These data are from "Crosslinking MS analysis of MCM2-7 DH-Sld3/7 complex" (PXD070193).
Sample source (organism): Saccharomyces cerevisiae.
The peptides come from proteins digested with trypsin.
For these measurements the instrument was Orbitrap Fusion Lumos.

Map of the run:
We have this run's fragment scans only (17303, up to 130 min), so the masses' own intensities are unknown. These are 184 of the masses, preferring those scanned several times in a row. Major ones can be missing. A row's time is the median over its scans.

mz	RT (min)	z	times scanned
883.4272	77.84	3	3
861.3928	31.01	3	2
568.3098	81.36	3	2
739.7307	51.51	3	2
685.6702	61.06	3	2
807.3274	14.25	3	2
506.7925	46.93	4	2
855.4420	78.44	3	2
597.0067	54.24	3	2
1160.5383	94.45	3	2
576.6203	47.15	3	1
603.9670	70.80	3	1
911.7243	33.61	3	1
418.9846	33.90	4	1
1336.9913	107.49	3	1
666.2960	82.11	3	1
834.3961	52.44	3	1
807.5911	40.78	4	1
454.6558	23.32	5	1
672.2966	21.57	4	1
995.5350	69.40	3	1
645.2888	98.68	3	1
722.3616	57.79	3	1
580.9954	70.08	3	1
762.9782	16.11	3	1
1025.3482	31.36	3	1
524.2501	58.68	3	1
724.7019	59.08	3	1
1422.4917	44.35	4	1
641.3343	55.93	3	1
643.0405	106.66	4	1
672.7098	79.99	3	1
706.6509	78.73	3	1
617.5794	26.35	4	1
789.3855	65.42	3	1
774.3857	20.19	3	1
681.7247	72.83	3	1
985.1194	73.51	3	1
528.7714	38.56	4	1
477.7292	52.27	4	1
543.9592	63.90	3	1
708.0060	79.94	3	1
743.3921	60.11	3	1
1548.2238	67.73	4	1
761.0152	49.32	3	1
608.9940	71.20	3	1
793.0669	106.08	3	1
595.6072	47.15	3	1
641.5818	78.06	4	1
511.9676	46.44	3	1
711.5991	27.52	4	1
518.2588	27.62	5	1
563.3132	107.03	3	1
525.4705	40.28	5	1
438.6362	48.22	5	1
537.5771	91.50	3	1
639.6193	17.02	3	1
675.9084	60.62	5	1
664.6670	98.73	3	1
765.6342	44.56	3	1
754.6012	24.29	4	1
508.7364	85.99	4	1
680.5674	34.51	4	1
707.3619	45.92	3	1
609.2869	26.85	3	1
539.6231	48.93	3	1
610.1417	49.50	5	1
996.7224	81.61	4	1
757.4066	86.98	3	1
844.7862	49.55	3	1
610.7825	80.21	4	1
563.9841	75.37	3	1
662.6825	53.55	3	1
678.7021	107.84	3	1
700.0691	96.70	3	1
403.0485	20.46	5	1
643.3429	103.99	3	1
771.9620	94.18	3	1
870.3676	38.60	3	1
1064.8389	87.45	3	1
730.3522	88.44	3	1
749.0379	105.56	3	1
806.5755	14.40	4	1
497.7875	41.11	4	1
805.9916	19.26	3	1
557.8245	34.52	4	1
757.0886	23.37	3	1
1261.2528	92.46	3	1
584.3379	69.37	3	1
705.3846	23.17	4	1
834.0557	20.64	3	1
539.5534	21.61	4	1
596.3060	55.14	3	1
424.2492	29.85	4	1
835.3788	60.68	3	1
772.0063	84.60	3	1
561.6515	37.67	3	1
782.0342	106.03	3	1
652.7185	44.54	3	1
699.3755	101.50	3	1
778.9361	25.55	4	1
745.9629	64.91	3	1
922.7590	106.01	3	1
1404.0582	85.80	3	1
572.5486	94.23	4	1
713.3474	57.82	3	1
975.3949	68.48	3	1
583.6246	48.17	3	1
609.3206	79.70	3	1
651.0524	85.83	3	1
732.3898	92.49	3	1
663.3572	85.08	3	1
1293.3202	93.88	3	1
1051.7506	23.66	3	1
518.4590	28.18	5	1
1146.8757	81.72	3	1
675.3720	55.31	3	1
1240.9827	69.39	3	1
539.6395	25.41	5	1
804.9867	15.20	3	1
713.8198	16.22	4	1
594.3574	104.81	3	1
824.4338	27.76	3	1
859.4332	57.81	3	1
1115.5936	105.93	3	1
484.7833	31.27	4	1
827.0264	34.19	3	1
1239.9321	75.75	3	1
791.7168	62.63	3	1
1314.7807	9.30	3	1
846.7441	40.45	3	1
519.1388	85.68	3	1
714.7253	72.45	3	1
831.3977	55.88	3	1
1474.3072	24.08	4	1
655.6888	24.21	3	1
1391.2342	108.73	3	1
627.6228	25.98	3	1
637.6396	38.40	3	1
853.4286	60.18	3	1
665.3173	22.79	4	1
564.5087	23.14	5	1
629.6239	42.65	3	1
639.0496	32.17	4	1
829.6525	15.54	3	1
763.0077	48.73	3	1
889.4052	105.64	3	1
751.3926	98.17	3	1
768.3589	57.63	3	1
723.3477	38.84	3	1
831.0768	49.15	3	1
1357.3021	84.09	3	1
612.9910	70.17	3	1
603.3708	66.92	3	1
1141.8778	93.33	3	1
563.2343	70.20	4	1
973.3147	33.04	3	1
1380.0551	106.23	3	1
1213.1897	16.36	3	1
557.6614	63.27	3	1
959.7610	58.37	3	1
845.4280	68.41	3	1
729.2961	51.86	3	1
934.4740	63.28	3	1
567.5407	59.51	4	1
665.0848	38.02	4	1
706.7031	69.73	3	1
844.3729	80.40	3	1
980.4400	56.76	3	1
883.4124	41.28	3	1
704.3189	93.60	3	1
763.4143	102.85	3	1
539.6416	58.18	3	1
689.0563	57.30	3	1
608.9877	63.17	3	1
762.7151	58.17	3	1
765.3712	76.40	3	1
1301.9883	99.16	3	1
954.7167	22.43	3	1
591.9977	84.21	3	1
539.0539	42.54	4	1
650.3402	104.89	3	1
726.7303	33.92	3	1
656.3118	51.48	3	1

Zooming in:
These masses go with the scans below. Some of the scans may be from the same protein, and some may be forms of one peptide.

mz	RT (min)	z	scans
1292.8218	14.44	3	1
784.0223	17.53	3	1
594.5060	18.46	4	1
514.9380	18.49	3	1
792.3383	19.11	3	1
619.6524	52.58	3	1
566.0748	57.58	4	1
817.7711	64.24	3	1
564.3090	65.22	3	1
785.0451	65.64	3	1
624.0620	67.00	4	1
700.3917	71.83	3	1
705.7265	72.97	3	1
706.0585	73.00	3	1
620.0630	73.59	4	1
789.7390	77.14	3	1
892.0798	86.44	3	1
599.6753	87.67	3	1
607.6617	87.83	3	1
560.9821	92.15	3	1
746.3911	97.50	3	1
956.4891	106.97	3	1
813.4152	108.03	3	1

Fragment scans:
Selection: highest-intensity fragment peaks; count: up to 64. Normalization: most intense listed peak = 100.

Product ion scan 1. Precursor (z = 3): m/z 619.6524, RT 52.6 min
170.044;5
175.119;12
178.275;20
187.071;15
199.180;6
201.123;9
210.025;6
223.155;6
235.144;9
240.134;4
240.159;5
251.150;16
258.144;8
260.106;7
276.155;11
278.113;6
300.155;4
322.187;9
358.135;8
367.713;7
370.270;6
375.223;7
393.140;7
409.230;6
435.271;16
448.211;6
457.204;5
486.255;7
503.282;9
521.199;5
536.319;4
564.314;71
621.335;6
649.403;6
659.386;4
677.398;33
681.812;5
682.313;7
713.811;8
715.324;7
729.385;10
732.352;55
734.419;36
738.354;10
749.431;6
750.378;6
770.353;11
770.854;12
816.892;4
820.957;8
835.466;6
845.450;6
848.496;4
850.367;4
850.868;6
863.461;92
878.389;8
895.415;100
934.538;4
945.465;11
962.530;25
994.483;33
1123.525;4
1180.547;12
Matched peaks:
187.071: int GE
223.155: a2
251.150: b2
258.144: y2-H2O
276.155: y2
278.113: int YN
300.155: int EIG
322.187: b3
358.135: int NDQ
367.713: b7^2
375.223: y3
393.140: int YND
435.271: b4
448.211: y7^2
457.204: int NDQV
486.255: y4-NH3
503.282: y4
521.199: int YNDQ
536.319: a5
564.314: b5
649.403: a6
659.386: b6-H2O
677.398: b6
715.324: y6-NH3
732.352: y6
734.419: b7
835.466: a8
845.450: b8-H2O
863.461: b8
878.389: y7-NH3
895.415: y7
934.538: a9
962.530: b9
994.483: y8
1123.525: y9
1180.547: y10
Best match: HLALEIGEVYNDQVEK (0.99)

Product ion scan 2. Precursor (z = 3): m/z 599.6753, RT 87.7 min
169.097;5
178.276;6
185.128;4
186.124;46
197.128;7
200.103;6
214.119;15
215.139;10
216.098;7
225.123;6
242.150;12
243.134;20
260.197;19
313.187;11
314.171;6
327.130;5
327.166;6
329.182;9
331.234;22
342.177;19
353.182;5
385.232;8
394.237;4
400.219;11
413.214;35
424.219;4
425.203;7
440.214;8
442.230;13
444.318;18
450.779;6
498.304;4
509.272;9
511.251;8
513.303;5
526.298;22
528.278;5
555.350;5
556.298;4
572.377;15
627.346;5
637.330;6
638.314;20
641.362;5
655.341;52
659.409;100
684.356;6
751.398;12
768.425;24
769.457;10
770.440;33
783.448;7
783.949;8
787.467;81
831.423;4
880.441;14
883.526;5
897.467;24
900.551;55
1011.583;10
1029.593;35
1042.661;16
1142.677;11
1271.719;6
Matched peaks:
185.128: int AL
186.124: a2
200.103: int QA
214.119: b2
215.139: int LE-CO
216.098: int QS
225.123: int LE-H2O
242.150: int LQ
243.134: int LE
260.197: y2
313.187: int QAL
314.171: int ALE
329.182: int LQS
331.234: y3
342.177: b3
385.232: y7-H2O^2
394.237: y7^2
400.219: int SQLA
413.214: b4
442.230: int QALE
444.318: y4
450.779: y8^2
498.304: a5
509.272: b5-NH3
526.298: b5
555.350: y5-NH3
572.377: y5
627.346: a6
637.330: b6-H2O
638.314: b6-NH3
655.341: b6
659.409: y6
751.398: b7-NH3
768.425: b7
769.457: y7-H2O
770.440: y7-NH3
783.448: y14-H2O^2
783.949: y14-H2O^2+i
787.467: y7
880.441: b8-NH3
883.526: y8-NH3
897.467: b8
900.551: y8
1011.583: y9-H2O
1029.593: y9
1142.677: y10
1271.719: y11
Best match: NVQALEIELQSQLALK (0.99)

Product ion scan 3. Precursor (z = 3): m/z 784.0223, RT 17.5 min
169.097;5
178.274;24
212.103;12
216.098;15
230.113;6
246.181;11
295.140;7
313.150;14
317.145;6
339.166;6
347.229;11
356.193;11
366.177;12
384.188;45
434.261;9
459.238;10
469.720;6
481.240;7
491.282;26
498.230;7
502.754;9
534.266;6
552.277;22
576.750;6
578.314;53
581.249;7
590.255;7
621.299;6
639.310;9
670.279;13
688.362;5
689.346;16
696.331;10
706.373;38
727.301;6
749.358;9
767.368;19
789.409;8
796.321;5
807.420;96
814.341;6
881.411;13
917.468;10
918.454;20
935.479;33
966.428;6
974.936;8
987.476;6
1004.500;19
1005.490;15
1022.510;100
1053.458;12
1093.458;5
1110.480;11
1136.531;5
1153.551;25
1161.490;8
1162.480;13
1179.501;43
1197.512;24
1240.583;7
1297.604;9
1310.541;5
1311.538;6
Matched peaks:
169.097: b2
212.103: int PN
216.098: int NT
230.113: int QT
246.181: y2
295.140: int PNT-H2O
313.150: int PNT
317.145: int SQT
347.229: y3
356.193: a4
366.177: b4-H2O
384.188: b4
434.261: y4
459.238: y9-H2O^2
481.240: b5
491.282: y5
498.230: int PASGAN
502.754: y10-H2O^2
534.266: b6-H2O
552.277: b6
578.314: y6
621.299: b7-H2O
639.310: b7
688.362: y7-H2O
689.346: y7-NH3
696.331: b8
706.373: y7
749.358: b9-H2O
767.368: b9
789.409: y8-H2O
807.420: y8
881.411: b10
917.468: y9-H2O
918.454: y9-NH3
935.479: y9
974.936: y21-H2O^2
1004.500: y10-H2O
1005.490: y10-NH3
1022.510: y10
1053.458: b12
1093.458: b13-NH3
1110.480: b13
1136.531: y11-NH3
1153.551: y11
1179.501: b14-H2O
1197.512: b14
1240.583: y12
1297.604: y13
1310.541: b15-H2O
1311.538: b15-NH3
Best match: APNTPASGANGDGSMSQTQSGSTVK (0.98)

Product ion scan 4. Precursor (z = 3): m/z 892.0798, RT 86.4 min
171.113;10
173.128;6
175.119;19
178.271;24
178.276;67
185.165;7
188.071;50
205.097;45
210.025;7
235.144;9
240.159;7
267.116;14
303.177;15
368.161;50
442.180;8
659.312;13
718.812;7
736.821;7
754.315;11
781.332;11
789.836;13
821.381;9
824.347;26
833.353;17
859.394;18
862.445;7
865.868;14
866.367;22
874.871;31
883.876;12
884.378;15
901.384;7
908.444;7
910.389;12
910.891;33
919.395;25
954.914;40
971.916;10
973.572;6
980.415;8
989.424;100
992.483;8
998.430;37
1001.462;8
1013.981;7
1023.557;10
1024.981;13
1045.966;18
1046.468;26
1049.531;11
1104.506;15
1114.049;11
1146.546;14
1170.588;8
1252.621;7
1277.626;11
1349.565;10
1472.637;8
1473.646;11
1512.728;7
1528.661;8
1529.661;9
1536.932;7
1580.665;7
Matched peaks:
205.097: y1
267.116: a2
368.161: y2
442.180: b3
754.315: b13^2
789.836: b14^2
824.347: b15-H2O^2
833.353: b15^2
874.871: b16-H2O^2
883.876: b16^2
884.378: b16^2+i
910.389: b17-H2O^2
919.395: b17^2
954.914: b18^2
989.424: b19-H2O^2
998.430: b19^2
1001.462: b8
1045.966: b20-H2O^2
1046.468: b20-H2O^2+i
1104.506: b21^2
1349.565: b11
Best match: MYFLTAHHC(cam)GMGTASTAASIVVYW (0.99)

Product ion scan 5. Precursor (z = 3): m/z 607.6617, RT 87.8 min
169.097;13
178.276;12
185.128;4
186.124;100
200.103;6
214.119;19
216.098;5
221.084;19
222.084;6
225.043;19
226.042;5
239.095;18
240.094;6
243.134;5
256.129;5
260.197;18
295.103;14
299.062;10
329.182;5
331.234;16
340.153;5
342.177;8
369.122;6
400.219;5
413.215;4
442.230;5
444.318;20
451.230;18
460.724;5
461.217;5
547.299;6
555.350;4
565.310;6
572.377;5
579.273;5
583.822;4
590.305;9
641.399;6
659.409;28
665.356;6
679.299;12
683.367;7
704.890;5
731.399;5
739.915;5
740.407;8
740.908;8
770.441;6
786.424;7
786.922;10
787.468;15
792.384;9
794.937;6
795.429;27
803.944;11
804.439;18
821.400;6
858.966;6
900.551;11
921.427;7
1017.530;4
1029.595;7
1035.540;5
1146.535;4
Relative to scan 2, the neutral mass is about 23.96 Da heavier. Recurring here: that scan's y2, y3, y4, y5, y6, y7, y8 and y9. Shifted by that mass: scan 2's b6 to 679.299, b7 to 792.384, b8 to 921.427.
Matched peaks:
185.128: int AL
186.124: a2
200.103: int QA
214.119: b2
216.098: int QS
243.134: int IE
260.197: y2
329.182: int LQS
331.234: y3
342.177: b3
400.219: int SQLA
413.215: b4
444.318: y4
555.350: y5-NH3
572.377: y5
641.399: y6-H2O
659.409: y6
679.299: b6
704.890: y12^2
731.399: y13-H2O^2
740.407: y13^2
740.908: y13^2+i
770.441: y7-NH3
787.468: y7
792.384: b7
795.429: y14-H2O^2
804.439: y14^2
900.551: y8
921.427: b8
1029.595: y9
Best match: NVQALEIELQSQLALK with an aluminium ion in place of three protons (+23.958 Da); the site is not settled (0.90)

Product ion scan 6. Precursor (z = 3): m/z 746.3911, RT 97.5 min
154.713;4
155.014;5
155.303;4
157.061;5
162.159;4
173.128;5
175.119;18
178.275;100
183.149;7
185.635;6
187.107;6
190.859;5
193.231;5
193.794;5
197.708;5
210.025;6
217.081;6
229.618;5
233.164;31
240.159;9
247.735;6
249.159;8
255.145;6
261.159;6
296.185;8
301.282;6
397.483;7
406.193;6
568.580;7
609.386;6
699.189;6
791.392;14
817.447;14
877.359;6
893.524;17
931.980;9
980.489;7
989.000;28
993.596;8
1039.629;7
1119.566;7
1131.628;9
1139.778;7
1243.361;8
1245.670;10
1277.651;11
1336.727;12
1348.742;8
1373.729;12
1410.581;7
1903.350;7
Matched peaks:
175.119: y1
233.164: a2
261.159: b2
817.447: y13^2
893.524: y7
931.980: y15^2
980.489: y16-NH3^2
989.000: y16^2
1131.628: y9
1245.670: y10
1373.729: y11
Best match: FLNDNFLQNHTFPFTILR (0.90)

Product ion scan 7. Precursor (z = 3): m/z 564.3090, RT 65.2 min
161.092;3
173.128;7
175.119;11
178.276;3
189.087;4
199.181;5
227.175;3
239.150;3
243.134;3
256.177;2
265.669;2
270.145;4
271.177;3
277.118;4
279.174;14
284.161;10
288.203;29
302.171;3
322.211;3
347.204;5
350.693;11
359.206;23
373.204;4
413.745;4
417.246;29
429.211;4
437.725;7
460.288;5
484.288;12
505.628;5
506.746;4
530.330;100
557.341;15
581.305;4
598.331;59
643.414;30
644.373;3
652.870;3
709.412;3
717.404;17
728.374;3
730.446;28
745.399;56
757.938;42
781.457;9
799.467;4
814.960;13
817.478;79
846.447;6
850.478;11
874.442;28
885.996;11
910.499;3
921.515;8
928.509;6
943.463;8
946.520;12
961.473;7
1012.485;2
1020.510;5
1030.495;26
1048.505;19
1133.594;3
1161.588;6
Matched peaks:
175.119: y1
199.181: int II-CO
227.175: int II
239.150: b2-NH3
243.134: int IE
256.177: b2
265.669: y4^2
271.177: y2-NH3
277.118: int FE
288.203: y2
322.211: y5^2
373.204: b6^2
417.246: y3
429.211: b7-NH3^2
437.725: b7^2
484.288: b4
530.330: y4
581.305: b10^2
598.331: b5
643.414: y5
717.404: a6
728.374: b6-NH3
730.446: y6
745.399: b6
799.467: y7-H2O
817.478: y7
846.447: a7
874.442: b7
928.509: y8-H2O
943.463: b8-H2O
946.520: y8
961.473: b8
1020.510: a9
1030.495: b9-H2O
1048.505: b9
1133.594: a10
1161.588: b10
Best match: VRIDNFESSIIEIR (0.99)

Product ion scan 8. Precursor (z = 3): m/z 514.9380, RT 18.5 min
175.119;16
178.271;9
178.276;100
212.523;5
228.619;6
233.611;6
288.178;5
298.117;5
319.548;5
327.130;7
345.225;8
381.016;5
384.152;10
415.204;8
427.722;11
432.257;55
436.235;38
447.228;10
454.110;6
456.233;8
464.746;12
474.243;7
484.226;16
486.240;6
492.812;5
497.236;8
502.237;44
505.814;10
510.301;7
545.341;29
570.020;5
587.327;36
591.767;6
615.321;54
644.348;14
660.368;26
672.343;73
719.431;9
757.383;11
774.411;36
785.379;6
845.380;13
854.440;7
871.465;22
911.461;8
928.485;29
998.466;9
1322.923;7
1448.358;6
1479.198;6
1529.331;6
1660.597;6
Matched peaks:
175.119: y1
327.130: int PND
345.225: y2
384.152: int GPND
415.204: b4
427.722: y7-NH3^2
432.257: y3
436.235: y7^2
456.233: y8-NH3^2
464.746: y8^2
474.243: a5
484.226: b5-H2O
502.237: b5
545.341: y4
587.327: a6
615.321: b6
644.348: a7
660.368: y5
672.343: b7
757.383: y6-NH3
774.411: y6
854.440: y7-NH3
871.465: y7
911.461: y8-NH3
928.485: y8
998.466: b10
Best match: RGNSSIGPNDLSK(ac)R (0.90)

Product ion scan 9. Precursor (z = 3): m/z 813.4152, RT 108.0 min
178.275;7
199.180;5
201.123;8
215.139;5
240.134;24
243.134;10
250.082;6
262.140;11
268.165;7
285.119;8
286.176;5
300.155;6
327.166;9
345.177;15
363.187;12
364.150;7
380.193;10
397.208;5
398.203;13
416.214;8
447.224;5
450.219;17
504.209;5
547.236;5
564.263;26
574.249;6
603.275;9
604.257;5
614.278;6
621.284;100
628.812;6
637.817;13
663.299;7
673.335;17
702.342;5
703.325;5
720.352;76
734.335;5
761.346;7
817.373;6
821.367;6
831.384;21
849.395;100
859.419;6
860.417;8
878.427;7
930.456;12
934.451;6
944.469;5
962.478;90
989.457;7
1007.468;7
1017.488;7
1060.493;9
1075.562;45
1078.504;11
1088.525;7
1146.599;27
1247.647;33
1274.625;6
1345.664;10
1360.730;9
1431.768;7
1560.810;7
Matched peaks:
201.123: int SI
215.139: int LT
240.134: b3-H2O
243.134: int LE
262.140: y2
268.165: int ALT-H2O
286.176: int ALT
300.155: int VEA
327.166: b4-H2O
345.177: b4
363.187: y3
364.150: int SEF
398.203: b5-H2O
416.214: b5
447.224: int FVEA
450.219: y4
547.236: y5-NH3
564.263: y5
603.275: y6-H2O
604.257: y6-NH3
614.278: b7-H2O
621.284: y6
702.342: y7-H2O
703.325: y7-NH3
720.352: y7
761.346: b8-H2O
831.384: y8-H2O
849.395: y8
860.417: b9-H2O
878.427: b9
944.469: y9-H2O
962.478: y9
989.457: b10-H2O
1007.468: b10
1060.493: b11-H2O
1075.562: y10
1078.504: b11
1146.599: y11
1247.647: y12
1274.625: b13-H2O
1345.664: b14-H2O
1360.730: y13
1431.768: y14
1560.810: y15
Best match: GSISASEFVEALTALLEVGNSTDK (0.99)

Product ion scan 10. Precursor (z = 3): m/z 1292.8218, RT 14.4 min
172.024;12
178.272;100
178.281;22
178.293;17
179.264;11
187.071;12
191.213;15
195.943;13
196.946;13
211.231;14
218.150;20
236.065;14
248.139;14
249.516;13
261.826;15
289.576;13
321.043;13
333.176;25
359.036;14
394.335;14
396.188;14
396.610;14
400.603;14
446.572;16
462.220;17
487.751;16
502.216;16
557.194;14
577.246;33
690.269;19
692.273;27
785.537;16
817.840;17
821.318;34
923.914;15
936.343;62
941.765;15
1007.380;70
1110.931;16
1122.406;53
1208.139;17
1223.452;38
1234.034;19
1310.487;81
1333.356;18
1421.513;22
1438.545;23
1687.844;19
Matched peaks:
187.071: int GE
218.150: y2
333.176: y3
462.220: y4
577.246: y5
692.273: y6
821.318: y7
936.343: y8
1007.380: y9
1122.406: y10
1223.452: y11
1310.487: y12
1421.513: y13-NH3
1438.545: y13
Best match: GNGESDETTTDNNNSGNSNSNSNQQSTDADEDDEDAK (0.90)

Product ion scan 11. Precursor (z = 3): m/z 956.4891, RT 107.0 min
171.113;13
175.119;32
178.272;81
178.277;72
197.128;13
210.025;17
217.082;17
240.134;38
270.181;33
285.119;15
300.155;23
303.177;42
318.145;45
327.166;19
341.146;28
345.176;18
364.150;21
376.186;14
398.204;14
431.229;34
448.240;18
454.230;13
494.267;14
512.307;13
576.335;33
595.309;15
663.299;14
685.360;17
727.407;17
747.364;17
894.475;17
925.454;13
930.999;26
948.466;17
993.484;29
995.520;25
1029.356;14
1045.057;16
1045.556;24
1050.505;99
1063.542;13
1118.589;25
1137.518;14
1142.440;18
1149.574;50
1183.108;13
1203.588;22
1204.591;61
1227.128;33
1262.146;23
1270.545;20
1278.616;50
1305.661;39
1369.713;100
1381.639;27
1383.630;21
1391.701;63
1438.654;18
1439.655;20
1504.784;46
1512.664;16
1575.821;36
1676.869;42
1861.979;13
Relative to scan 9, the neutral mass is about 429.22 Da heavier. The peaks in common include that scan's b4. Shifted by that mass: that scan's y5 to 993.484 (y9 here), y6 to 1050.505 (y10 here), y7 to 1149.574 (y11 here), y8 to 1278.616 (y12 here), y9 to 1391.701 (y13 here).
Matched peaks:
240.134: b3-H2O
300.155: int VEA
327.166: b4-H2O
345.176: b4
364.150: int SEF
376.186: int EFV
398.204: b5-H2O
448.240: y4
576.335: y5
930.999: y18^2
993.484: y9
995.520: y19^2
1045.057: y20^2
1045.556: y20^2+i
1050.505: y10
1118.589: y21^2
1149.574: y11
1183.108: y22^2
1262.146: y24^2
1278.616: y12
1305.661: y25^2
1391.701: y13
1504.784: y14
1575.821: y15
1676.869: y16
Best match: GSISASEFVEALTALLEVGNSTDKDSVK (0.99)

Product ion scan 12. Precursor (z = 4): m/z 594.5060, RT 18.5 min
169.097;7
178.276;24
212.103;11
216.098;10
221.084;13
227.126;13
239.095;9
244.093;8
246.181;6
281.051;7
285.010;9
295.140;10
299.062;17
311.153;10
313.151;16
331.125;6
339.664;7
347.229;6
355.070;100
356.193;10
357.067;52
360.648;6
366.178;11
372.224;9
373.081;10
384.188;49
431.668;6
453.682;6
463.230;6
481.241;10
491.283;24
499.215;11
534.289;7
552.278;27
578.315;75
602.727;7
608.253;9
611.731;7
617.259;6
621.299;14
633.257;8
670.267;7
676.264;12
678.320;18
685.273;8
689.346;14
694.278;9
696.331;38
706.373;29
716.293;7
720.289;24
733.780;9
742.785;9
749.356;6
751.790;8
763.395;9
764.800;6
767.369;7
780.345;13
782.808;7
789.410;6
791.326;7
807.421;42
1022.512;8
Matched peaks:
212.103: b2
246.181: y2
295.140: b3-H2O
313.151: b3
347.229: y3
384.188: int NTPA
463.230: b5-H2O
481.241: b5
491.283: y5
578.315: y6
678.320: b8-H3PO4
689.346: y7-NH3
706.373: y7
789.410: y8-H2O
807.421: y8
1022.512: y10
Best match: PNTPAS(ph)GANGDGSM(ox)SQTQSGSTVK (0.45) / PNTPASGANGDGS(ph)M(ox)SQTQSGSTVK (0.40)

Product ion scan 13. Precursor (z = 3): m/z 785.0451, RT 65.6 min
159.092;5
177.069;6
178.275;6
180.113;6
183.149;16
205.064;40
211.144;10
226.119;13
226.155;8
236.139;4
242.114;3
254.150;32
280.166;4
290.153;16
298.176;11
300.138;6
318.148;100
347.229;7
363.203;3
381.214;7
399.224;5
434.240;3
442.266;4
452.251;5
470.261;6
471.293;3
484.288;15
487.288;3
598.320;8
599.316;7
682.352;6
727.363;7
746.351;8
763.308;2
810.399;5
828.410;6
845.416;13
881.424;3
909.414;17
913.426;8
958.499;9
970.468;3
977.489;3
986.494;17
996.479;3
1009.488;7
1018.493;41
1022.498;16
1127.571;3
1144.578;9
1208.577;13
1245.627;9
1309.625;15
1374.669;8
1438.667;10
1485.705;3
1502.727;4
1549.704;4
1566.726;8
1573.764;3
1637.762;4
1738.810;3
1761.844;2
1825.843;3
Matched peaks:
159.092: W immonium
177.069: a2
183.149: int IP-CO
205.064: b2
211.144: int IP
254.150: b3-CH4SO
280.166: int PLS-H2O
290.153: a3
298.176: int PLS
300.138: b3-H2O
318.148: b3
347.229: y3
399.224: int PLST
470.261: int PLSTA
484.288: y4
598.320: int PLSTAQ
599.316: y5
682.352: y6-CH4SO
746.351: y6
845.416: y7-CH4SO
881.424: y15-CH4SO^2
909.414: y7
913.426: y15^2
958.499: y8-CH4SO
986.494: y17-CH4SO^2
1009.488: y17-H2O^2
1018.493: y17^2
1022.498: y8
1144.578: y9-CH4SO
1208.577: y9
1245.627: y10-CH4SO
1309.625: y10
1374.669: y11-CH4SO
1438.667: y11
1502.727: y12-CH4SO
1549.704: y12-NH3
1566.726: y12
1573.764: y13-CH4SO
1637.762: y13
1738.810: y14
1761.844: y15-CH4SO
1825.843: y15
Best match: M(ox)GIPLSTAQETWLYM(ox)DHSIK (0.99)

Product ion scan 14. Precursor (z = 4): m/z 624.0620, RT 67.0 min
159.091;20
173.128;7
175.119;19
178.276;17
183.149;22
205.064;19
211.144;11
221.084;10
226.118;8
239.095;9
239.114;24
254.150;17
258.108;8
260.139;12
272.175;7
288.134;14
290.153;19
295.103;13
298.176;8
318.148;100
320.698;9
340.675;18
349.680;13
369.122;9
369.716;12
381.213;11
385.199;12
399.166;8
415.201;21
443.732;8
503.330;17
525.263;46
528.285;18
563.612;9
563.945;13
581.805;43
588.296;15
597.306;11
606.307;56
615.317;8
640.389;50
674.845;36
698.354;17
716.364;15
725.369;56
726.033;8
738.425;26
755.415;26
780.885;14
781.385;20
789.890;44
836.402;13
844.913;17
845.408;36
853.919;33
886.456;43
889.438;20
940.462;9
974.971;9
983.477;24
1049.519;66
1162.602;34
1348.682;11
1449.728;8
Compared with scan 13, this peptide measures about 140.11 Da heavier. The peaks in common include scan 13's b2 and b3. Moved by the same mass: scan 13's y6 to 886.456 (y7 here), y7 to 1049.519 (y8 here), y8 to 1162.602 (y9 here), y9 to 1348.682 (y10 here), y10 to 1449.728 (y11 here).
Matched peaks:
159.091: W immonium
175.119: y1
183.149: int IP-CO
205.064: b2
211.144: int IP
254.150: b3-CH4SO
258.108: int QE
260.139: int TW-CO
288.134: int TW
290.153: a3
298.176: int PLS
318.148: b3
320.698: y5^2
415.201: b4
443.732: y7^2
503.330: y4
525.263: y8^2
528.285: b5
581.805: y9^2
597.306: b6-H2O
615.317: b6
640.389: y5
674.845: y10^2
698.354: b7-H2O
716.364: b7
725.369: y11^2
726.033: y18^3
755.415: y6
780.885: y12-H2O^2
781.385: y12-H2O^2+i
789.890: y12^2
844.913: y13-H2O^2
845.408: y13-NH3^2
853.919: y13^2
886.456: y7
889.438: y14^2
974.971: y16-NH3^2
983.477: y16^2
1049.519: y8
1162.602: y9
1348.682: y10
1449.728: y11
Best match: M(ox)GIPLSTAQETWLYMDHSIKR (0.99)

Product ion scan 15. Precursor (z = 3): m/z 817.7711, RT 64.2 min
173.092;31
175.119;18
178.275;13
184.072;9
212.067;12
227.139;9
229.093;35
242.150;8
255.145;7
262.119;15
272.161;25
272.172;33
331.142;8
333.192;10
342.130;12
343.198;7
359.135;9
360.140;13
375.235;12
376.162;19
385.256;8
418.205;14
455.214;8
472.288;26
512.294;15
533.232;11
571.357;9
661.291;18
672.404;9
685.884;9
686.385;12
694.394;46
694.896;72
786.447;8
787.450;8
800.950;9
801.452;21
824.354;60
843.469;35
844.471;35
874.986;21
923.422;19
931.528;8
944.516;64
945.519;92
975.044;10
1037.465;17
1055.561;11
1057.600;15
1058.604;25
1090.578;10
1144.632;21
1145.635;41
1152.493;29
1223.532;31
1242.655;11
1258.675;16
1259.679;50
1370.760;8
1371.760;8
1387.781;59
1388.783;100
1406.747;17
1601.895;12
Matched peaks:
175.119: y1
255.145: y2-NH3
272.172: y2
385.256: y3
472.288: y4
Best match: IAEIFMRHGC(cam)HTVIASRSLPR (0.90)

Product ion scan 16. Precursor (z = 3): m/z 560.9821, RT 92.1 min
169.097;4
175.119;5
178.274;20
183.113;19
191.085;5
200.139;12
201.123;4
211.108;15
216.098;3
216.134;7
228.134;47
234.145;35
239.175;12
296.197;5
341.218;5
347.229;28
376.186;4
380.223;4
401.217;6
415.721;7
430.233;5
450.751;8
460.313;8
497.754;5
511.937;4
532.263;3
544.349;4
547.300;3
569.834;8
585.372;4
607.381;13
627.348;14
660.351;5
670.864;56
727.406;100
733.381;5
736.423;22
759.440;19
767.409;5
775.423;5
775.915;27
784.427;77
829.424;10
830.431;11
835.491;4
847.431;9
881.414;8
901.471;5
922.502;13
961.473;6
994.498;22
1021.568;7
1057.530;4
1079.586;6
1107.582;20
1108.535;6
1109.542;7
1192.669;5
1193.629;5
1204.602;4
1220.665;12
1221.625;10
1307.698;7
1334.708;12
Matched peaks:
183.113: int LS-H2O
200.139: a2
201.123: int LS
211.108: b2-NH3
216.134: y2-H2O
228.134: b2
234.145: y2
341.218: b3
347.229: y3
376.186: int FVE
460.313: y4
569.834: y9^2
607.381: y5
627.348: y10^2
670.864: y11^2
727.406: y12^2
736.423: y6
775.423: y13-H2O^2
775.915: y13-NH3^2
784.427: y13^2
829.424: b7-NH3
835.491: y7
1057.530: b9-NH3
1193.629: a10
1204.602: b10-NH3
1221.625: b10
1334.708: b11
Best match: LNLSDRFVEFILSK (0.99)

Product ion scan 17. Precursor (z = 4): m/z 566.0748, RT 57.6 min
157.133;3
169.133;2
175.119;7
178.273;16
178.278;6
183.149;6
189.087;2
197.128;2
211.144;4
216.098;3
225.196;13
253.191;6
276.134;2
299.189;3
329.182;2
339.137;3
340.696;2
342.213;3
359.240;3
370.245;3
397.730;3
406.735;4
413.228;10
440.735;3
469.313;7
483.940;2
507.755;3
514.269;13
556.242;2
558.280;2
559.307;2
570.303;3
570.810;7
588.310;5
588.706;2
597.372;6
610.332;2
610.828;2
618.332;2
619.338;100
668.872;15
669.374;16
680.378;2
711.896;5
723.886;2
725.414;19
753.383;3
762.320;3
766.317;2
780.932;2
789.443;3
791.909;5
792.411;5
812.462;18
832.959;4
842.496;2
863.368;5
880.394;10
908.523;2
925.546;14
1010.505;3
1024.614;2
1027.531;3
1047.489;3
Matched peaks:
169.133: int VP-CO
175.119: y1
183.149: int PI-CO
197.128: int VP
211.144: int PI
216.098: int QS
299.189: b5^2
329.182: int SQI
370.245: b3
397.730: b7-H2O^2
406.735: b7^2
413.228: y10^3
440.735: y7^2
469.313: b4
483.940: y12^3
514.269: y8^2
570.810: y9^2
597.372: b5
610.332: y10-H2O^2
610.828: y10-NH3^2
619.338: y10^2
668.872: y11^2
669.374: y11^2+i
725.414: y12^2
780.932: y13-NH3^2
789.443: y13^2
812.462: b7
832.959: y14^2
908.523: b8-NH3
925.546: b8
1010.505: y8-NH3
1024.614: b9
1027.531: y8
Best match: KQLVQSQIVPIFGYSELRR (0.99)

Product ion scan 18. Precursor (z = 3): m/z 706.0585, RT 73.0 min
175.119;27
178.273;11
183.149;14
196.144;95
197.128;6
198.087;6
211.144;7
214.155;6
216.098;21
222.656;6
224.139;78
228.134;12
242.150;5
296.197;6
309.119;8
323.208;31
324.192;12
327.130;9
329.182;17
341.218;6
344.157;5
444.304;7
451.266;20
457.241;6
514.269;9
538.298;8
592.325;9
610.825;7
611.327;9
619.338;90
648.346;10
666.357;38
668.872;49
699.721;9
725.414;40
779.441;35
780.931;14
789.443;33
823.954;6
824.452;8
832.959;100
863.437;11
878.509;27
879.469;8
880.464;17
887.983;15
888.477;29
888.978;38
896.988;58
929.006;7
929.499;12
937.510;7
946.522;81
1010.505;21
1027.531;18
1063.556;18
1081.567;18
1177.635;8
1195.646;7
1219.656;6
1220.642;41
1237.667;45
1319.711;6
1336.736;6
Compared with scan 17, the neutral mass is about 145.12 Da lighter. Shared peaks include that scan's y1, y8, y8^2, y10^2, y11^2, y12^2, y13^2 and y14^2. Shifted by that mass: that scan's b4 to 324.192 (b3 here).
Matched peaks:
175.119: y1
183.149: int PI-CO
197.128: a2
198.087: int QS-H2O
211.144: int PI
214.155: int QI-CO
216.098: int QS
222.656: y3^2
228.134: int VQ
242.150: int QI
296.197: a3
324.192: b3
329.182: int SQI
341.218: int LVQ
344.157: int QSQ
444.304: y3
457.241: int QSQI
514.269: y8^2
610.825: y10-NH3^2
611.327: y10-NH3^2+i
619.338: y10^2
668.872: y11^2
725.414: y12^2
780.931: y13-NH3^2
789.443: y13^2
823.954: y14-H2O^2
824.452: y14-NH3^2
832.959: y14^2
863.437: y7-NH3
880.464: y7
887.983: y15-H2O^2
888.477: y15-NH3^2
888.978: y15-NH3^2+i
896.988: y15^2
937.510: y16-H2O^2
946.522: y16^2
1010.505: y8-NH3
1027.531: y8
1220.642: y10-NH3
1237.667: y10
1319.711: y11-NH3
1336.736: y11
Best match: (pyro)-QLVQSQIVPIFGYSELRR (0.99)

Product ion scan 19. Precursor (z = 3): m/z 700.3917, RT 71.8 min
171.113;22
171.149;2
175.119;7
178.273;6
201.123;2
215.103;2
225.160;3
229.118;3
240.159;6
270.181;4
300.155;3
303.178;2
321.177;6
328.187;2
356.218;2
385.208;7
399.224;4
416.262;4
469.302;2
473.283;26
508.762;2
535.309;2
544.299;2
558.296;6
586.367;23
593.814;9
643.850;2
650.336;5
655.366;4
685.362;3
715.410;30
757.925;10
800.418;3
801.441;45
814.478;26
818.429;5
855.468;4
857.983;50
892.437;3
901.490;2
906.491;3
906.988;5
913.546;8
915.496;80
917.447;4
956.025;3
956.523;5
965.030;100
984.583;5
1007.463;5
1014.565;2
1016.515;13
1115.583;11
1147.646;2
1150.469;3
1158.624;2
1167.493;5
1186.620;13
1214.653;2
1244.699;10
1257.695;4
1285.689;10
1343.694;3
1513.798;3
Matched peaks:
171.113: b2
175.119: y1
201.123: int LS
215.103: int VD
229.118: int DL
270.181: b3
300.155: int ELG
303.178: y2
328.187: int VDL
385.208: b4
399.224: int AVVE
416.262: y3
473.283: y4
558.296: b10^2
586.367: y5
593.814: b11^2
715.410: y6
757.925: y13^2
801.441: y14^2
814.478: y7
855.468: b8
857.983: y15^2
906.491: y16-H2O^2
906.988: y16-NH3^2
913.546: y8
915.496: y16^2
956.025: y17-H2O^2
956.523: y17-NH3^2
965.030: y17^2
984.583: y9
1014.565: y18^2
1115.583: b10
1147.646: y10
1158.624: a11
1186.620: b11
1244.699: y11
1257.695: a12
1285.689: b12
1513.798: b14
Best match: AVVDLSNRPYAVVELGLQR (0.99)

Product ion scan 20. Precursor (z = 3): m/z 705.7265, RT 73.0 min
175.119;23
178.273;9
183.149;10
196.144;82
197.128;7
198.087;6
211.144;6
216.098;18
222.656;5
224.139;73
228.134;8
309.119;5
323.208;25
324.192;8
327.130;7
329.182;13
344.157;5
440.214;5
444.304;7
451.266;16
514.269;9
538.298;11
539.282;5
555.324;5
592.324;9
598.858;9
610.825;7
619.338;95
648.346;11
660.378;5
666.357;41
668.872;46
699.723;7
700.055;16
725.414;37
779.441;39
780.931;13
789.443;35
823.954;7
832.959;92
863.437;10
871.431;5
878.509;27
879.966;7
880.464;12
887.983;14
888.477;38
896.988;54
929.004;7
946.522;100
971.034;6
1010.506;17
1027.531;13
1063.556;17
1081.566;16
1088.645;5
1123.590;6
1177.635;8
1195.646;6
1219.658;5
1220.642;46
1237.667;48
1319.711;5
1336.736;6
Matched peaks: nothing assigned
Best match: no reliable match

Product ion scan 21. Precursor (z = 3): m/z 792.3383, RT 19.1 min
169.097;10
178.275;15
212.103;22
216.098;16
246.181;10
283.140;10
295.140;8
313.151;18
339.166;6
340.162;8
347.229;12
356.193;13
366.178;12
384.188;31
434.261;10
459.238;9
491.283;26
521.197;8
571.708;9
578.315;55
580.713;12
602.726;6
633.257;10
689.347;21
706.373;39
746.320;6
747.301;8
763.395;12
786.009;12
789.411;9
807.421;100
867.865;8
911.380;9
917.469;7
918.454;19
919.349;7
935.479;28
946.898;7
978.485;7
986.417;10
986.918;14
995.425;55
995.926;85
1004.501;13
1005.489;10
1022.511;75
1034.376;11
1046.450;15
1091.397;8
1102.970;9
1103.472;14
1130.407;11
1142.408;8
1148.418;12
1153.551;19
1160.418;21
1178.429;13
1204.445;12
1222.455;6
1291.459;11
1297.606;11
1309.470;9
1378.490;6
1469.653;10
Relative to scan 3, this peptide measures about 24.95 Da heavier. The peaks in common include scan 3's y3, y4, y5, y6, y7, y8, y9 and y10.
Matched peaks:
169.097: int PA
212.103: b2
216.098: int NT
246.181: y2
295.140: b3-H2O
313.151: b3
347.229: y3
384.188: int NTPA
434.261: y4
459.238: y9-H2O^2
491.283: y5
578.315: y6
689.347: y7-NH3
706.373: y7
789.411: y8-H2O
807.421: y8
917.469: y9-H2O
918.454: y9-NH3
935.479: y9
1004.501: y10-H2O
1005.489: y10-NH3
1022.511: y10
Best match: PNTPAS(ph)GANGDGSM(ox)SQTQSGSTVK (0.60) / PNTP(ox)ASGANGDGS(ph)MSQTQSGSTVK (0.15) / PNT(ph)PASGANGDGSM(ox)SQTQSGSTVK (0.05) / PNTPASGANGDGS(ph)M(ox)SQTQSGSTVK (0.05)

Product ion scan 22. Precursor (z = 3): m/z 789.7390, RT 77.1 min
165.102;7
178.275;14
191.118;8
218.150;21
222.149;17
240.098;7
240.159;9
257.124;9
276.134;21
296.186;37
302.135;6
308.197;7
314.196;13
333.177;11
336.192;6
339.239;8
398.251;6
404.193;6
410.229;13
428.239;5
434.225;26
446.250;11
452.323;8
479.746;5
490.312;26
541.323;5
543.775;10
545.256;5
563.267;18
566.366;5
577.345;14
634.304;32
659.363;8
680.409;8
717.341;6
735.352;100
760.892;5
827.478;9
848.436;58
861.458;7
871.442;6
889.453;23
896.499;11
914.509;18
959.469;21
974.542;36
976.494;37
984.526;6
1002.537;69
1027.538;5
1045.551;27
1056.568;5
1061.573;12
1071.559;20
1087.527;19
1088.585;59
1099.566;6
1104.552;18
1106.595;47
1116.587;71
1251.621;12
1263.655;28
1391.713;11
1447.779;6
Matched peaks:
218.150: y2
257.124: int QQ
276.134: int FQ
302.135: int TAE
333.177: y3
339.239: b3
404.193: int FQQ
434.225: y4
452.323: b4
479.746: y9-H2O^2
543.775: y10-H2O^2
545.256: y5-H2O
563.267: y5
566.366: b5
634.304: y6
680.409: b6
717.341: y7-H2O
735.352: y7
827.478: b7
848.436: y8
896.499: b8-H2O
914.509: b8
959.469: y9-NH3
976.494: y9
1027.538: b9-H2O
1045.551: b9
1087.527: y10-NH3
1088.585: a10
1099.566: b10-NH3
1104.552: y10
1116.587: b10
1251.621: y11
1263.655: b11
1391.713: b12
Best match: KPILNNFSMAFQQITAETDAK (0.99)

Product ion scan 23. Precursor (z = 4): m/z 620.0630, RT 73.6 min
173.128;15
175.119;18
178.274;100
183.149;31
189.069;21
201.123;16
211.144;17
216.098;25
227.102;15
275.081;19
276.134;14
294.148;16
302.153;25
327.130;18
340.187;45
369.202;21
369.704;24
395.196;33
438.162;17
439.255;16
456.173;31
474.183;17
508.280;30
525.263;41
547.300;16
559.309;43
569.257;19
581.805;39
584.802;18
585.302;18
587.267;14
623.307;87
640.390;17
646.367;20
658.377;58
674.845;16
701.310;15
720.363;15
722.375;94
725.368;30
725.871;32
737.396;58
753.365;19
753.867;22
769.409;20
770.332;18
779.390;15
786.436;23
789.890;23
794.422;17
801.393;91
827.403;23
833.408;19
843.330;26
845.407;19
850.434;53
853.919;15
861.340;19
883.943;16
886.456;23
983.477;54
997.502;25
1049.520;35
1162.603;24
Relative to scan 14, the neutral mass is about 16.00 Da lighter. The peaks in common include that scan's y8^2, y9, y9^2, y10^2, y11^2, y12^2, y13^2 and y16^2. Moved by the same mass: that scan's b2 to 189.069, b3 to 302.153.
Matched peaks:
175.119: y1
189.069: b2
302.153: b3
369.202: y6-H2O^2
525.263: y8^2
581.805: y9^2
640.390: y5
674.845: y10^2
725.368: y11^2
725.871: y11^2+i
789.890: y12^2
845.407: y13-NH3^2
853.919: y13^2
886.456: y7
983.477: y16^2
1049.520: y8
1162.603: y9
Best match: MGIPLSTAQETWLYMDHSIKR (0.99)
Likely interfering peptide: ENTELNC(cam)FQVDLTM(ox)K, 3+, precursor 619.95. Ions: y2 294.148, y3 395.196, b4 474.183, y4 508.280, b5 587.267, y5 623.307, b6 701.310, y6 722.375, y7 850.434, b7 861.340, y8 997.502

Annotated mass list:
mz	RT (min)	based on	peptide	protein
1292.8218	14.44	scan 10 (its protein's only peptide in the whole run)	GNGESDETTTDNNNSGNSNSNSNQQSTDADEDDEDAK	RPT1 (rests on one peptide)
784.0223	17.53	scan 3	APNTPASGANGDGSMSQTQSGSTVK	Protease 1 (P15636) of Achromobacter lyticus, a contaminant
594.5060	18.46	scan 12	PNTPAS(ph)GANGDGSM(ox)SQTQSGSTVK (site uncertain)	Protease 1 (P15636) of Achromobacter lyticus, a contaminant
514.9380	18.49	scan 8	RGNSSIGPNDLSK(ac)R	CDC45
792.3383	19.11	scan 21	PNTPAS(ph)GANGDGSM(ox)SQTQSGSTVK (site uncertain)	Protease 1 (P15636) of Achromobacter lyticus, a contaminant
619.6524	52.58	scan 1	HLALEIGEVYNDQVEK	RPN1
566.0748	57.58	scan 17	KQLVQSQIVPIFGYSELRR	CDC45
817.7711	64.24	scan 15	IAEIFMRHGC(cam)HTVIASRSLPR	-
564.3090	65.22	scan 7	VRIDNFESSIIEIR	CDC45
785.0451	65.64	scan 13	M(ox)GIPLSTAQETWLYM(ox)DHSIK	CDC45
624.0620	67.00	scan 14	M(ox)GIPLSTAQETWLYMDHSIKR	CDC45
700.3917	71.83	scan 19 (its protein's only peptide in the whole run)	AVVDLSNRPYAVVELGLQR	HIS3 (rests on one peptide)
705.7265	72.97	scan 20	unlabelled	-
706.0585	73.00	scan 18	(pyro)-QLVQSQIVPIFGYSELRR	CDC45
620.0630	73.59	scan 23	MGIPLSTAQETWLYMDHSIKR	CDC45
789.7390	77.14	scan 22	KPILNNFSMAFQQITAETDAK	CDC45
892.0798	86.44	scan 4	MYFLTAHHC(cam)GMGTASTAASIVVYW	Protease 1 (P15636) of Achromobacter lyticus, a contaminant
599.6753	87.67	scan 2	NVQALEIELQSQLALK	-
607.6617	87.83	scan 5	NVQALEIELQSQLALK + an aluminium ion in place of three protons (+23.958 Da) (site open)	-
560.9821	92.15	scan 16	LNLSDRFVEFILSK	ORC3
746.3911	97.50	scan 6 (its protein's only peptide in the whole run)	FLNDNFLQNHTFPFTILR	PSY4 (rests on one peptide)
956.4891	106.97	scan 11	GSISASEFVEALTALLEVGNSTDKDSVK	CDC45
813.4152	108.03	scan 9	GSISASEFVEALTALLEVGNSTDK	CDC45

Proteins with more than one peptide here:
- Scans 3, 4, 12 and 21: 3 peptides of Protease 1 (P15636, Achromobacter lyticus), a common contaminant. These scans cover residues 255-278 and 287-311 of its 653 residues.
- Scans 7, 8, 9, 11, 13, 14, 17, 18, 22 and 23: 9 peptides of Cell division control protein 45 (CDC45, Q08032). These scans cover residues 51-69, 210-223, 366-386, 417-444 and 599-633 of its 650 residues.